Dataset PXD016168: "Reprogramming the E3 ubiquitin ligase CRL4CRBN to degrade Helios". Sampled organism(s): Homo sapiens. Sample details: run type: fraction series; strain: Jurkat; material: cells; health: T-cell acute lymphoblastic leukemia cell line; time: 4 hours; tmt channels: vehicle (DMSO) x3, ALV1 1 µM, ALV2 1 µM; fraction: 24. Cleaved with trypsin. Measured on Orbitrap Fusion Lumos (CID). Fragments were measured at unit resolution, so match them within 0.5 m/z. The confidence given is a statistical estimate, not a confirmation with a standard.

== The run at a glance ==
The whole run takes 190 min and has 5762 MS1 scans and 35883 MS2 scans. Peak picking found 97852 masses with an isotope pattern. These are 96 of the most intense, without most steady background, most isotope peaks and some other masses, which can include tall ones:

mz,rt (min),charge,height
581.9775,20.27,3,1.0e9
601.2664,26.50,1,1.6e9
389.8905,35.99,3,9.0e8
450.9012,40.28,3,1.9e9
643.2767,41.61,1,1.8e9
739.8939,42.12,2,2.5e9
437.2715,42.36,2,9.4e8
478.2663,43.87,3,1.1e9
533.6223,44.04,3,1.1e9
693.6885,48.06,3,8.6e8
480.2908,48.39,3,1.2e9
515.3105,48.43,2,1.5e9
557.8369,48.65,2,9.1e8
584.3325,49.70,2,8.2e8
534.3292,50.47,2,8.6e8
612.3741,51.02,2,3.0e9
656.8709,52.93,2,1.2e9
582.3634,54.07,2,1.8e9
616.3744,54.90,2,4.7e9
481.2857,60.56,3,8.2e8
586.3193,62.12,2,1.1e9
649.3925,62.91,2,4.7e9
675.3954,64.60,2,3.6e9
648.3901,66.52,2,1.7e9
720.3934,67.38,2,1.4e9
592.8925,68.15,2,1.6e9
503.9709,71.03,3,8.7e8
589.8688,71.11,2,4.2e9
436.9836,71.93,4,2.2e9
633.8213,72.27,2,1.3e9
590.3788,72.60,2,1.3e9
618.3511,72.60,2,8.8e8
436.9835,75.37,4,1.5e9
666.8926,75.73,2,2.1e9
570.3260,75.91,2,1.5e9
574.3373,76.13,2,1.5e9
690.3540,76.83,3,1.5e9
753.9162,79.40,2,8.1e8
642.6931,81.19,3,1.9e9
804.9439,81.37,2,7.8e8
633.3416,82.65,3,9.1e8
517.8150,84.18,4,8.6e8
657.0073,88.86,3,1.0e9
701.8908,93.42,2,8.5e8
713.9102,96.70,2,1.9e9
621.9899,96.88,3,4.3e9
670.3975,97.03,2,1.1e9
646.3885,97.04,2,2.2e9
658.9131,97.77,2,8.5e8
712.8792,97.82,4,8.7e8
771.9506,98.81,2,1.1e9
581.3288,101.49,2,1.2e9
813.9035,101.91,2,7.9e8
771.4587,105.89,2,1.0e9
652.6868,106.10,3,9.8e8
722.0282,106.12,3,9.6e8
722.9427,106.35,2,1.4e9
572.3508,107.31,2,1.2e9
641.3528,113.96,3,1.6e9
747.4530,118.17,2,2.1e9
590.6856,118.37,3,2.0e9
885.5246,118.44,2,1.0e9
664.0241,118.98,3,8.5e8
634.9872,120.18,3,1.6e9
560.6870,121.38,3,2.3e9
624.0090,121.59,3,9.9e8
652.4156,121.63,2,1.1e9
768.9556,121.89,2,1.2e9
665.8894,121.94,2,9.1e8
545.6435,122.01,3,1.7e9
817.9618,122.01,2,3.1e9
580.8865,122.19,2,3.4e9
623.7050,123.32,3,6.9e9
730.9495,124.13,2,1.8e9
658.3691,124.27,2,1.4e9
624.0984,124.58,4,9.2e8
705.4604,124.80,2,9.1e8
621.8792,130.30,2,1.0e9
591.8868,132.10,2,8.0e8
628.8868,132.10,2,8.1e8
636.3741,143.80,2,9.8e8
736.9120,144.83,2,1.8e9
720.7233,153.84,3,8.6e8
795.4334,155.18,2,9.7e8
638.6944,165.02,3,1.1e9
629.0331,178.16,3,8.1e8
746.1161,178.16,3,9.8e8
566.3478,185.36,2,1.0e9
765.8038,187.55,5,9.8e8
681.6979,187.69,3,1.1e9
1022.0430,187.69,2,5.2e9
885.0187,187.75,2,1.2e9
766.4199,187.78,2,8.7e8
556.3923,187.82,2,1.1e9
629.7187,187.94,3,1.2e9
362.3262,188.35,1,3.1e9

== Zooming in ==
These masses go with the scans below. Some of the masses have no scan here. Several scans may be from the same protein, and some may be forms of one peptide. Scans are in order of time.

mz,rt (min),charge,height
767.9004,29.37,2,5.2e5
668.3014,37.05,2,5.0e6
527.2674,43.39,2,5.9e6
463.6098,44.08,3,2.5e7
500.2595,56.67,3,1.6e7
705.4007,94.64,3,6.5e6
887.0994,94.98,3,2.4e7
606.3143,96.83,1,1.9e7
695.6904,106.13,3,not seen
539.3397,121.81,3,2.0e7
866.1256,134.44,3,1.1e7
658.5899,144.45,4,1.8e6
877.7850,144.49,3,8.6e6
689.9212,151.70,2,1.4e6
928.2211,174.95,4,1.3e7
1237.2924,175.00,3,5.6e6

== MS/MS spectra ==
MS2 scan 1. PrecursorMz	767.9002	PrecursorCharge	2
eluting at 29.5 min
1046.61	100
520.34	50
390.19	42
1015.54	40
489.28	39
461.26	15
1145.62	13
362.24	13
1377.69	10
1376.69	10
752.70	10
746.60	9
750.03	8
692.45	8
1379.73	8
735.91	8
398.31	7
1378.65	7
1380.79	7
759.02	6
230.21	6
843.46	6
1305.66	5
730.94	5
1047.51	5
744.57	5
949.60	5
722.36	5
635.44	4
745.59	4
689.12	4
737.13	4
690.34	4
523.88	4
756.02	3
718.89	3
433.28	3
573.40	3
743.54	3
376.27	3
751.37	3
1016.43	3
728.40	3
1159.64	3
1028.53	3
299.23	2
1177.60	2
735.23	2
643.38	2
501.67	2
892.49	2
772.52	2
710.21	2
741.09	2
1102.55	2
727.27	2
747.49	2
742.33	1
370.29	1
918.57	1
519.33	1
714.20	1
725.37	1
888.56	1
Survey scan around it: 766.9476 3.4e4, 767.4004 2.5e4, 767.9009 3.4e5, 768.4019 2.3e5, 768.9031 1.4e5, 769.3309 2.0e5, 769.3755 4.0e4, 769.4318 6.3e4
Ions assigned: 376.27 y1, 433.28 y2, 520.34 y3, 635.44 y4, 692.45 y5, 892.49 y7, 949.60 y8, 1046.61 y9, 523.88 y9^2+, 1145.62 y10, 573.40 y10^2+, 390.19 b1, 489.28 b2, 643.38 b4, 772.52 b5, 843.46 b6, 1015.54 b8, 1102.55 b9, 1159.64 b10, 1028.53 y9-H2O, 362.24 a1, 461.26 a2, 759.02 parent-H2O^2+, 1016.43 b8 iso1, 1047.51 y9 iso1
Peptide call: [TMT6plex]-C[Carbamidomethyl]VPGEAGDSGK[TMT6plex]
Conf.: 0.99
From: tRNA-specific adenosine deaminase 1 (ADAT1, Q9BUB4)

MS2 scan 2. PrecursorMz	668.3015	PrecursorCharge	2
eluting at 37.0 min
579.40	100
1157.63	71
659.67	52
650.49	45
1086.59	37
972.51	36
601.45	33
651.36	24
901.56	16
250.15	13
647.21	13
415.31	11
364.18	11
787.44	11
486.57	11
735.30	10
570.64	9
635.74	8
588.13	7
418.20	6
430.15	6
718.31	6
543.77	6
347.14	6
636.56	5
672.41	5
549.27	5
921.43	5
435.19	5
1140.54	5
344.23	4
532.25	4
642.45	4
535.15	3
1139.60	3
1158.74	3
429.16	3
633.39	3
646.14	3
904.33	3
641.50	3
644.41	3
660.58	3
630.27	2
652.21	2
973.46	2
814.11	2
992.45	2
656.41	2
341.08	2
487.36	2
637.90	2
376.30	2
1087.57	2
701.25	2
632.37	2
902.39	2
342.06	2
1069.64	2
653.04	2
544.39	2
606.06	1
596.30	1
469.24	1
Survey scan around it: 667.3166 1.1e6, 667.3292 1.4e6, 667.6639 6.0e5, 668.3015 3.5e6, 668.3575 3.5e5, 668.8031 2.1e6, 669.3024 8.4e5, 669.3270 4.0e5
Ions assigned: 250.15 y2, 364.18 y3, 435.19 y4, 549.27 y5, 735.30 y7, 921.43 y8, 992.45 y9, 344.23 b1, 415.31 b2, 601.45 b3, 672.41 b4, 787.44 b5, 901.56 b6, 972.51 b7, 1086.59 b8, 1157.63 b9, 347.14 y3-NH3, 418.20 y4-NH3, 532.25 y5-NH3, 647.21 y6-NH3, 718.31 y7-NH3, 904.33 y8-NH3, 1139.60 b9-H2O, 1140.54 b9-NH3, 644.41 a4, 659.67 parent-H2O^2+, 902.39 b6 iso1, 973.46 b7 iso1, 1087.57 b8 iso1, 1158.74 b9 iso1
Peptide call: [TMT6plex]-NAWADNANAC[Carbamidomethyl]
Conf.: 0.99
From: Phosphatidylinositol-3-phosphatase SAC1 (SACM1L, Q9NTJ5)

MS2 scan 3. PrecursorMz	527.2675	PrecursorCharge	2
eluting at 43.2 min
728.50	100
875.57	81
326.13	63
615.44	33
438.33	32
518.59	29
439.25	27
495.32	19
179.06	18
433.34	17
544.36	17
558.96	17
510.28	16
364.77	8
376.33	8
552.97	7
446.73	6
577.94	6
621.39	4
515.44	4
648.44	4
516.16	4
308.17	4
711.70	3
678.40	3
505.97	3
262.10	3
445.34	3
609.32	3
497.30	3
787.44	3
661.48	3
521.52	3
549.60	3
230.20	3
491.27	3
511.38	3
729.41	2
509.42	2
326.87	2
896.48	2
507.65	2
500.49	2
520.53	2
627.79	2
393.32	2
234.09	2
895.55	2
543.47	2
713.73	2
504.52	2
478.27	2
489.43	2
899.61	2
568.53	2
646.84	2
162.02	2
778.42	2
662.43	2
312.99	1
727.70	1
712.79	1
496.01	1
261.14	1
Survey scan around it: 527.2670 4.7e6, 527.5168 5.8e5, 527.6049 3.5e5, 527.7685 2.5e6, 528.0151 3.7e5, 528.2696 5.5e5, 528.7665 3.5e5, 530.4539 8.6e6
Ions assigned: 179.06 y1, 326.13 y2, 439.25 y3, 510.28 y4, 609.32 y5, 445.34 b2, 544.36 b3, 615.44 b4, 728.50 b5, 875.57 b6, 308.17 y2-H2O, 518.59 parent-H2O^2+, 511.38 y4 iso1, 729.41 b5 iso1
Peptide call: [TMT6plex]-TNVALM[Oxidation]C[Carbamidomethyl]
Conf.: 0.99
From: U5 small nuclear ribonucleoprotein 200 kDa helicase (SNRNP200, O75643)

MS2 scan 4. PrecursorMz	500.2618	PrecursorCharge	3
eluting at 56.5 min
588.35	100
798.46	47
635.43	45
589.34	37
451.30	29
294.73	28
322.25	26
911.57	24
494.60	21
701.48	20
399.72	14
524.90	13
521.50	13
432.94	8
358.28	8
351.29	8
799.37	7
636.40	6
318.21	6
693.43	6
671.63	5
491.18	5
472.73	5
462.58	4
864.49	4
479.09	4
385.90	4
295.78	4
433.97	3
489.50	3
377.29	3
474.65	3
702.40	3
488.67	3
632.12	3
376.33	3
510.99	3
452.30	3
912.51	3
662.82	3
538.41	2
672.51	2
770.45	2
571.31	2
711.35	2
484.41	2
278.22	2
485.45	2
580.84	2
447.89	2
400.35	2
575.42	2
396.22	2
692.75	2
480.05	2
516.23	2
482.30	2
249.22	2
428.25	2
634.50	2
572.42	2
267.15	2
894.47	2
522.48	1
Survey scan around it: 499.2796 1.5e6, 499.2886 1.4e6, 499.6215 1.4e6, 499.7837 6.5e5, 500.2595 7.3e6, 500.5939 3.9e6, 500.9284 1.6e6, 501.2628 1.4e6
Ions assigned: 322.25 y2, 451.30 y3, 588.35 y4, 294.73 y4^2+, 701.48 y5, 351.29 y5^2+, 864.49 y6, 432.94 y6^2+, 358.28 b1, 521.50 b2, 635.43 b3, 798.46 b4, 399.72 b4^2+, 911.57 b5, 524.90 b6^2+, 494.60 parent-H2O^3+, 452.30 y3 iso1, 522.48 b2 iso1, 636.40 b3 iso1, 702.40 y5 iso1, 799.37 b4 iso1, 912.51 b5 iso1
Peptide call: [TMT6plex]-QYNYLHEFR
Conf.: 0.99
From: Cyclin-dependent kinase inhibitor 3 (CDKN3, Q16667)

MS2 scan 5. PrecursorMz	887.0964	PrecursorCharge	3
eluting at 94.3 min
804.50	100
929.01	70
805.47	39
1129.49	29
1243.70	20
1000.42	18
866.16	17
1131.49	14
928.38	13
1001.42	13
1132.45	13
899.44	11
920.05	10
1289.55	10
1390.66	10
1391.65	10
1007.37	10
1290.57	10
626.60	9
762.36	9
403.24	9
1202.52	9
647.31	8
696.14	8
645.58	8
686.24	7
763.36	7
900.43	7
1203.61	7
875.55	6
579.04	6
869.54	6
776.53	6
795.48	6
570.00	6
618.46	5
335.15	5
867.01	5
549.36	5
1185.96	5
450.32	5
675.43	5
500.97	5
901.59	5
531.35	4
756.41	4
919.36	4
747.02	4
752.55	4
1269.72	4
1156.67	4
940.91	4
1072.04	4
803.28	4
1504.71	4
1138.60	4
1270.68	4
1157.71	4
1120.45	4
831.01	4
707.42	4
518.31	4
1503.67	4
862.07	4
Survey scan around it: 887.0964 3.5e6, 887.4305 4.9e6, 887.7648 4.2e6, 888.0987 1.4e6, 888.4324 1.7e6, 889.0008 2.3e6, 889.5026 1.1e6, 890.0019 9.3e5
Ions assigned: 403.24 y3, 518.31 y4, 647.31 y5, 762.36 y6, 899.44 y7, 450.32 y7^2+, 1000.42 y8, 1131.49 y9, 1202.52 y10, 1289.55 y11, 1390.66 y12, 1503.67 y13, 752.55 y13^2+, 928.38 y17^2+, 531.35 b3, 618.46 b4, 675.43 b5, 804.50 b6, 1156.67 b10, 1269.72 b11, 1007.37 b18^2+, 1129.49 b20^2+, 1138.60 b10-H2O, 626.60 b11-H2O^2+, 805.47 b6 iso1, 900.43 y7 iso1, 1001.42 y8 iso1, 1132.45 y9 iso1, 1157.71 b10 iso1, 1203.61 y10 iso1, 1270.68 b11 iso1, 1290.57 y11 iso1, 1391.65 y12 iso1, 1504.71 y13 iso1
Peptide call: [TMT6plex]-TLSSGEPPGTLTSAMTHDEDLDR
Conf.: 0.99
From: Coiled-coil domain-containing protein 93 (CCDC93, Q567U6)

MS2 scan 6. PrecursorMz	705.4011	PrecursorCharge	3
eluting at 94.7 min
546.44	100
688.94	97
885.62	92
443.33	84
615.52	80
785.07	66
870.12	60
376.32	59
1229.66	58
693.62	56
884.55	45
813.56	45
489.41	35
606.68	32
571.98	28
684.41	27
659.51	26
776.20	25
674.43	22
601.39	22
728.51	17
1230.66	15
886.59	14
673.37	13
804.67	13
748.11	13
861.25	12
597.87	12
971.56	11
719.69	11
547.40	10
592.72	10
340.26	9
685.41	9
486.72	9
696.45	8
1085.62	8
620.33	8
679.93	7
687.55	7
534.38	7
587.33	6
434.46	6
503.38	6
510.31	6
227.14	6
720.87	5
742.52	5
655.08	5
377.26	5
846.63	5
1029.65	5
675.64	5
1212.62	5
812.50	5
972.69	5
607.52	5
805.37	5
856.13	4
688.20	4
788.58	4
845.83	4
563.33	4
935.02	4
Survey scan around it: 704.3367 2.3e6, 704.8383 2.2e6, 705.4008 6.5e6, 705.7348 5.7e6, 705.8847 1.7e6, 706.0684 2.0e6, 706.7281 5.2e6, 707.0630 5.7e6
Ions assigned: 376.32 y1, 489.41 y2, 546.44 y3, 659.51 y4, 788.58 y5, 885.62 y6, 1029.65 y8, 587.33 b3, 674.43 b4, 884.55 b6, 971.56 b7, 1085.62 b8, 571.98 b9^2+, 1229.66 b10, 615.52 b10^2+, 728.51 b12^2+, 785.07 b13^2+, 813.56 b14^2+, 870.12 b15^2+, 534.38 b8-H2O^2+, 655.08 b11-H2O^2+, 719.69 b12-H2O^2+, 776.20 b13-H2O^2+, 804.67 b14-H2O^2+, 861.25 b15-H2O^2+, 377.26 y1 iso1, 547.40 y3 iso1, 886.59 y6 iso1
Peptide call: [TMT6plex]-TQQSPISNGSPELGIK[TMT6plex]
Conf.: 0.99
From: ETS-related transcription factor Elf-2 (ELF2, Q15723)

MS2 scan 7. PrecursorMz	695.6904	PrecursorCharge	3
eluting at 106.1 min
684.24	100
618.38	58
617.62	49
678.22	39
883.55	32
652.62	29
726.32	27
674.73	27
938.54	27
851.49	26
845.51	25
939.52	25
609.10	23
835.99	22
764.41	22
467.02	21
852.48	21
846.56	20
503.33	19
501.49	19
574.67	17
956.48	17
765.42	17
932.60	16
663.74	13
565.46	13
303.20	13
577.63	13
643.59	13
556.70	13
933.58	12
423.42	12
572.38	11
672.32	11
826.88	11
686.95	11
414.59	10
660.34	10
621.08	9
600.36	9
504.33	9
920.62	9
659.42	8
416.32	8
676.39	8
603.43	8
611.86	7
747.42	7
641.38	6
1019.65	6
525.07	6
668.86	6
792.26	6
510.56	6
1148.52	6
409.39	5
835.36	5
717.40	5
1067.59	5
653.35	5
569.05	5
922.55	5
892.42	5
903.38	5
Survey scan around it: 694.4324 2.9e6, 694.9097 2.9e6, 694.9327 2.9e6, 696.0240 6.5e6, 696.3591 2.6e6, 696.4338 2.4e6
Ions assigned: 303.20 y2, 416.32 y3, 503.33 y4, 764.41 y6, 851.49 y7, 938.54 y8, 577.63 y10^2+, 621.08 y11^2+, 572.38 b3, 659.42 b4, 845.51 b5, 932.60 b6, 1019.65 b7, 574.67 b8^2+, 835.36 b13^2+, 956.48 b15^2+, 600.36 y5-NH3, 747.42 y6-NH3, 611.86 y11-H2O^2+, 641.38 b4-H2O, 565.46 b8-H2O^2+, 609.10 b9-H2O^2+, 652.62 b10-H2O^2+, 617.62 b9^2+ or y5, 933.58 b6 iso1
Peptide call: [TMT6plex]-LTQSWSSQSSFNSLQR
Conf.: 0.99
From: Protein C-ets-1 (ETS1, P14921)

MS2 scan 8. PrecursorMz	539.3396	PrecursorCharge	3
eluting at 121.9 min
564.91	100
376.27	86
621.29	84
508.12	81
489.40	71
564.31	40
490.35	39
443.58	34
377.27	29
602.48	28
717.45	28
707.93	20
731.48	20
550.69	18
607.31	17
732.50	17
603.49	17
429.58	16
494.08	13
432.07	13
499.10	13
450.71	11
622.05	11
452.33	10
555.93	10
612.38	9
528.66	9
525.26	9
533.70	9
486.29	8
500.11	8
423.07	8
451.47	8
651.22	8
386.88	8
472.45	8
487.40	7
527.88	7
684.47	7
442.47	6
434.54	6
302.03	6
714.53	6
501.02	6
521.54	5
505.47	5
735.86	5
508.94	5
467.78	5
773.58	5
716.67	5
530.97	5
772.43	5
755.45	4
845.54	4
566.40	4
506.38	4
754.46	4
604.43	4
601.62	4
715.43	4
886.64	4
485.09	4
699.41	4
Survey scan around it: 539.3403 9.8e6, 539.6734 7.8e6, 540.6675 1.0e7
Ions assigned: 376.27 y1, 489.40 y2, 602.48 y3, 731.48 y4, 772.43 b5, 386.88 b5^2+, 443.58 b6^2+, 508.12 b7^2+, 564.31 b8^2+, 621.29 b9^2+, 714.53 y4-NH3, 754.46 b5-H2O, 755.45 b5-NH3, 533.70 parent-H2O^3+, 377.27 y1 iso1
Peptide call: K[TMT6plex]ADEVLEILK[TMT6plex]
Conf.: 0.70
Also possible: [TMT6plex]-KADEVLEILK[TMT6plex] - 0.20
These differ only in where the modification sits.
From: U5 small nuclear ribonucleoprotein 200 kDa helicase (SNRNP200, O75643)

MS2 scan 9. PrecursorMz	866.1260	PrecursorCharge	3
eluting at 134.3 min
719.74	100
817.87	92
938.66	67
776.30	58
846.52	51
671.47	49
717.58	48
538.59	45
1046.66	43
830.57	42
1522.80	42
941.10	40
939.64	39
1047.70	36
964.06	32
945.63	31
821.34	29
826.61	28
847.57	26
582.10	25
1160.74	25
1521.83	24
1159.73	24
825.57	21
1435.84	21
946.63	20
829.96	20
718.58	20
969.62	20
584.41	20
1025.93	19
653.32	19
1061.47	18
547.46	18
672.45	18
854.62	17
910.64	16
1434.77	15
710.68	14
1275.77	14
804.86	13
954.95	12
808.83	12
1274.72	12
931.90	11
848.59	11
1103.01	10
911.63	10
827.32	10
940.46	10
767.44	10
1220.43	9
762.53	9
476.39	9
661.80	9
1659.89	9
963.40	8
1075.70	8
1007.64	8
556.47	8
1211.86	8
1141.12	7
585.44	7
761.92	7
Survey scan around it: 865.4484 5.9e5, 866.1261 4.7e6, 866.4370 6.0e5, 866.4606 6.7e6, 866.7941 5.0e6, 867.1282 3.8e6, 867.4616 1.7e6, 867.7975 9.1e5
Ions assigned: 476.39 y4, 547.46 y5, 717.58 y7, 846.52 y8, 945.63 y9, 1046.66 y10, 1159.73 y11, 1274.72 y12, 1434.77 y13, 1521.83 y14, 829.96 y15^2+, 963.40 y18^2+, 584.41 b4, 671.47 b5, 825.57 b7, 938.66 b8, 1075.70 b9, 538.59 b9^2+, 582.10 b10^2+, 661.80 b11^2+, 719.74 b12^2+, 776.30 b13^2+, 826.61 b14^2+, 1025.93 b18^2+, 1061.47 b19^2+, 1211.86 b22^2+, 556.47 a4, 910.64 a8, 585.44 b4 iso1, 672.45 b5 iso1, 718.58 y7 iso1, 847.57 y8 iso1, 939.64 b8 iso1, 946.63 y9 iso1, 1047.70 y10 iso1
Peptide call: [TMT6plex]-SGPISPGIHSC[Carbamidomethyl]DLTVEGLATVTR
Conf.: 0.99
From: tRNA-specific adenosine deaminase 1 (ADAT1, Q9BUB4)

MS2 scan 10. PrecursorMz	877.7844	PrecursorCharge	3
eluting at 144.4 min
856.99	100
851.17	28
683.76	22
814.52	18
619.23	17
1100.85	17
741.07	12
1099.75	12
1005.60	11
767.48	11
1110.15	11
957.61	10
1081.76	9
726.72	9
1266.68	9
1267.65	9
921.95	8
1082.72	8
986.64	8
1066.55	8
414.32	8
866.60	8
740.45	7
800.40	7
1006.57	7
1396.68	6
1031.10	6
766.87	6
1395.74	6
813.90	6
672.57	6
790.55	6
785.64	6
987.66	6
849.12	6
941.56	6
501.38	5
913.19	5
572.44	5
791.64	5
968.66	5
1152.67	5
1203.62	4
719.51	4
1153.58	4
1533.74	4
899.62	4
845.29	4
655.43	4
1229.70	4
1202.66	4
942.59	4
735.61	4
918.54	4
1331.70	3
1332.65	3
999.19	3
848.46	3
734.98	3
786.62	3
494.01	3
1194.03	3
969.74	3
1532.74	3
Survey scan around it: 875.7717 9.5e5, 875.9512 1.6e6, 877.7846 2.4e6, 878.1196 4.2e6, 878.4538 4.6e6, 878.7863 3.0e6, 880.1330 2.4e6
Ions assigned: 414.32 y4, 501.38 y5, 572.44 y6, 719.51 y7, 790.55 y8, 918.54 y9, 1005.60 y10, 1152.67 y11, 1266.68 y12, 1395.74 y13, 1532.74 y14, 766.87 y14^2+, 672.57 b4, 785.64 b5, 899.62 b6, 986.64 b7, 1099.75 b8, 619.23 b9^2+, 683.76 b10^2+, 740.45 b11^2+, 856.99 b13^2+, 921.95 b14^2+, 968.66 b7-H2O, 1081.76 b8-H2O, 1100.85 b18-H2O^2+, 786.62 b5 iso1, 969.74 b7-H2O iso1, 987.66 b7 iso1, 1006.57 y10 iso1, 1153.58 y11 iso1, 1267.65 y12 iso1, 1396.68 y13 iso1
Peptide call: [TMT6plex]-EISLLNSIHENFSQAM[Oxidation]ASPAAR
Conf.: 0.99
From: Coiled-coil domain-containing protein 93 (CCDC93, Q567U6)

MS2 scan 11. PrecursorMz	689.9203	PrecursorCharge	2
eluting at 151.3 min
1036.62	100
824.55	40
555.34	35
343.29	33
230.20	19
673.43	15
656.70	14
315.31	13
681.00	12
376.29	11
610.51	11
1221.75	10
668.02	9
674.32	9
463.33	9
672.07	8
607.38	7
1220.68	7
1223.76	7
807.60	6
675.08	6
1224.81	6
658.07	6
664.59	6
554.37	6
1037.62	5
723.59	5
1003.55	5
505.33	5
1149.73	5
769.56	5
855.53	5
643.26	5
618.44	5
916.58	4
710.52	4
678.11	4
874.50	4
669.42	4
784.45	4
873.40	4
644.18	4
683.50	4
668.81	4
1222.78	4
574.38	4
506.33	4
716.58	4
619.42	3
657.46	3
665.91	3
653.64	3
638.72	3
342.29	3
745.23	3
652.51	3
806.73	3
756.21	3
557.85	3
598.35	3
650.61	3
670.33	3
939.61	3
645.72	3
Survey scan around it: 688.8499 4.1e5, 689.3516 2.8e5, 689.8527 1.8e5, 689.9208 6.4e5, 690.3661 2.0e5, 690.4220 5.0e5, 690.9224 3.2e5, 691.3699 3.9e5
Ions assigned: 376.29 y1, 463.33 y2, 610.51 y3, 723.59 y4, 824.55 y5, 939.61 y6, 1036.62 y7, 343.29 b1, 555.34 b3, 769.56 b5, 916.58 b6, 1003.55 b7, 807.60 y5-NH3, 315.31 a1, 681.00 parent-H2O^2+, 1037.62 y7 iso1
Peptide call: [TMT6plex]-LPDTLFSK[TMT6plex]
Conf.: 0.99
From: PH domain leucine-rich repeat-containing protein phosphatase 2 (PHLPP2, Q6ZVD8)

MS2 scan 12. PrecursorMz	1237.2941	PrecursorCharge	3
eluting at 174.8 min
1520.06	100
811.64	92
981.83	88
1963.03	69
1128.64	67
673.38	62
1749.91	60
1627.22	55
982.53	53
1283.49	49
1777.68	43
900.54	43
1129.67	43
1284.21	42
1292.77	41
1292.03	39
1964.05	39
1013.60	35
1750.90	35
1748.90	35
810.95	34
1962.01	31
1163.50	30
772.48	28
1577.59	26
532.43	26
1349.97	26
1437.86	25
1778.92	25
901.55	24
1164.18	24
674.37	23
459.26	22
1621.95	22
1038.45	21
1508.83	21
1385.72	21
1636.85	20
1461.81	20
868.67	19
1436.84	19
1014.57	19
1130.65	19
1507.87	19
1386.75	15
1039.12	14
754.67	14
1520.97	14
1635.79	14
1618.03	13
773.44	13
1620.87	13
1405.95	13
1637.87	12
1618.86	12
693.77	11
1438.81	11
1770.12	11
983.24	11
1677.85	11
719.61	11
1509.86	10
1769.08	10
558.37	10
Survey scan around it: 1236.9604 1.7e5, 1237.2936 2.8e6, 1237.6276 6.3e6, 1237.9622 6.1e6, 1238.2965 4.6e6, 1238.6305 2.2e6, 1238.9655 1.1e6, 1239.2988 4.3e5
Ions assigned: 532.43 y2, 1436.84 y11, 1507.87 y12, 754.67 y12^2+, 1620.87 y13, 810.95 y13^2+, 868.67 y14^2+, 1962.01 y16, 981.83 y16^2+, 1038.45 y17^2+, 1163.50 y19^2+, 1292.03 y21^2+, 1405.95 y23^2+, 459.26 b2, 558.37 b3, 673.38 b4, 772.48 b5, 900.54 b6, 1013.60 b7, 1128.64 b8, 1385.72 b10, 1635.79 b12, 1748.90 b13, 1437.86 b24-H2O^2+, 674.37 b4 iso1, 773.44 b5 iso1, 901.55 b6 iso1, 1014.57 b7 iso1, 1129.67 b8 iso1, 1386.75 b10 iso1, 1508.83 y12 iso1
Peptide call: [TMT6plex]-NDVDVQIDQESYLPEDIAGGVEIYNGDRK[TMT6plex]
Conf.: 0.99
From: V-type proton ATPase subunit E 1 (ATP6V1E1, P36543)

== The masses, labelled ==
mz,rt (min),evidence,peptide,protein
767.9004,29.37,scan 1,[TMT6plex]-C[Carbamidomethyl]VPGEAGDSGK[TMT6plex],ADAT1
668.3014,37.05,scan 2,[TMT6plex]-NAWADNANAC[Carbamidomethyl],SACM1L
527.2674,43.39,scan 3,[TMT6plex]-TNVALM[Oxidation]C[Carbamidomethyl],SNRNP200
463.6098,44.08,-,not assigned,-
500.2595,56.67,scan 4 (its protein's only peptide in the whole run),[TMT6plex]-QYNYLHEFR,CDKN3 (rests on one peptide)
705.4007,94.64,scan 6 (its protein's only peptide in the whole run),[TMT6plex]-TQQSPISNGSPELGIK[TMT6plex],ELF2 (rests on one peptide)
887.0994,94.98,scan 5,[TMT6plex]-TLSSGEPPGTLTSAMTHDEDLDR,CCDC93
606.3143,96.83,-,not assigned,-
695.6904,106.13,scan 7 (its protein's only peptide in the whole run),[TMT6plex]-LTQSWSSQSSFNSLQR,ETS1 (rests on one peptide)
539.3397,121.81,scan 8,K[TMT6plex]ADEVLEILK[TMT6plex] (site uncertain),SNRNP200
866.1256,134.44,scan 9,[TMT6plex]-SGPISPGIHSC[Carbamidomethyl]DLTVEGLATVTR,ADAT1
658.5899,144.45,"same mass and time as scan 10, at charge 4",[TMT6plex]-EISLLNSIHENFSQAM[Oxidation]ASPAAR,CCDC93
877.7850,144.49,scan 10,[TMT6plex]-EISLLNSIHENFSQAM[Oxidation]ASPAAR,CCDC93
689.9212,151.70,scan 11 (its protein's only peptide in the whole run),[TMT6plex]-LPDTLFSK[TMT6plex],PHLPP2 (rests on one peptide)
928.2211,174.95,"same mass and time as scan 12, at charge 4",[TMT6plex]-NDVDVQIDQESYLPEDIAGGVEIYNGDRK[TMT6plex],ATP6V1E1
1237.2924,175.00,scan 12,[TMT6plex]-NDVDVQIDQESYLPEDIAGGVEIYNGDRK[TMT6plex],ATP6V1E1

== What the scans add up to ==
- Scans 1 and 9: 2 peptides of tRNA-specific adenosine deaminase 1 (ADAT1, Q9BUB4). These scans cover residues 223-245 and 263-273 of its 502 residues.
- Scans 3 and 8: 2 peptides of U5 small nuclear ribonucleoprotein 200 kDa helicase (SNRNP200, O75643). These scans cover residues 285-294 and 510-516 of its 2136 residues.
- Scans 5 and 10: 2 peptides of Coiled-coil domain-containing protein 93 (CCDC93, Q567U6). These scans cover residues 433-455 and 535-556 of its 631 residues.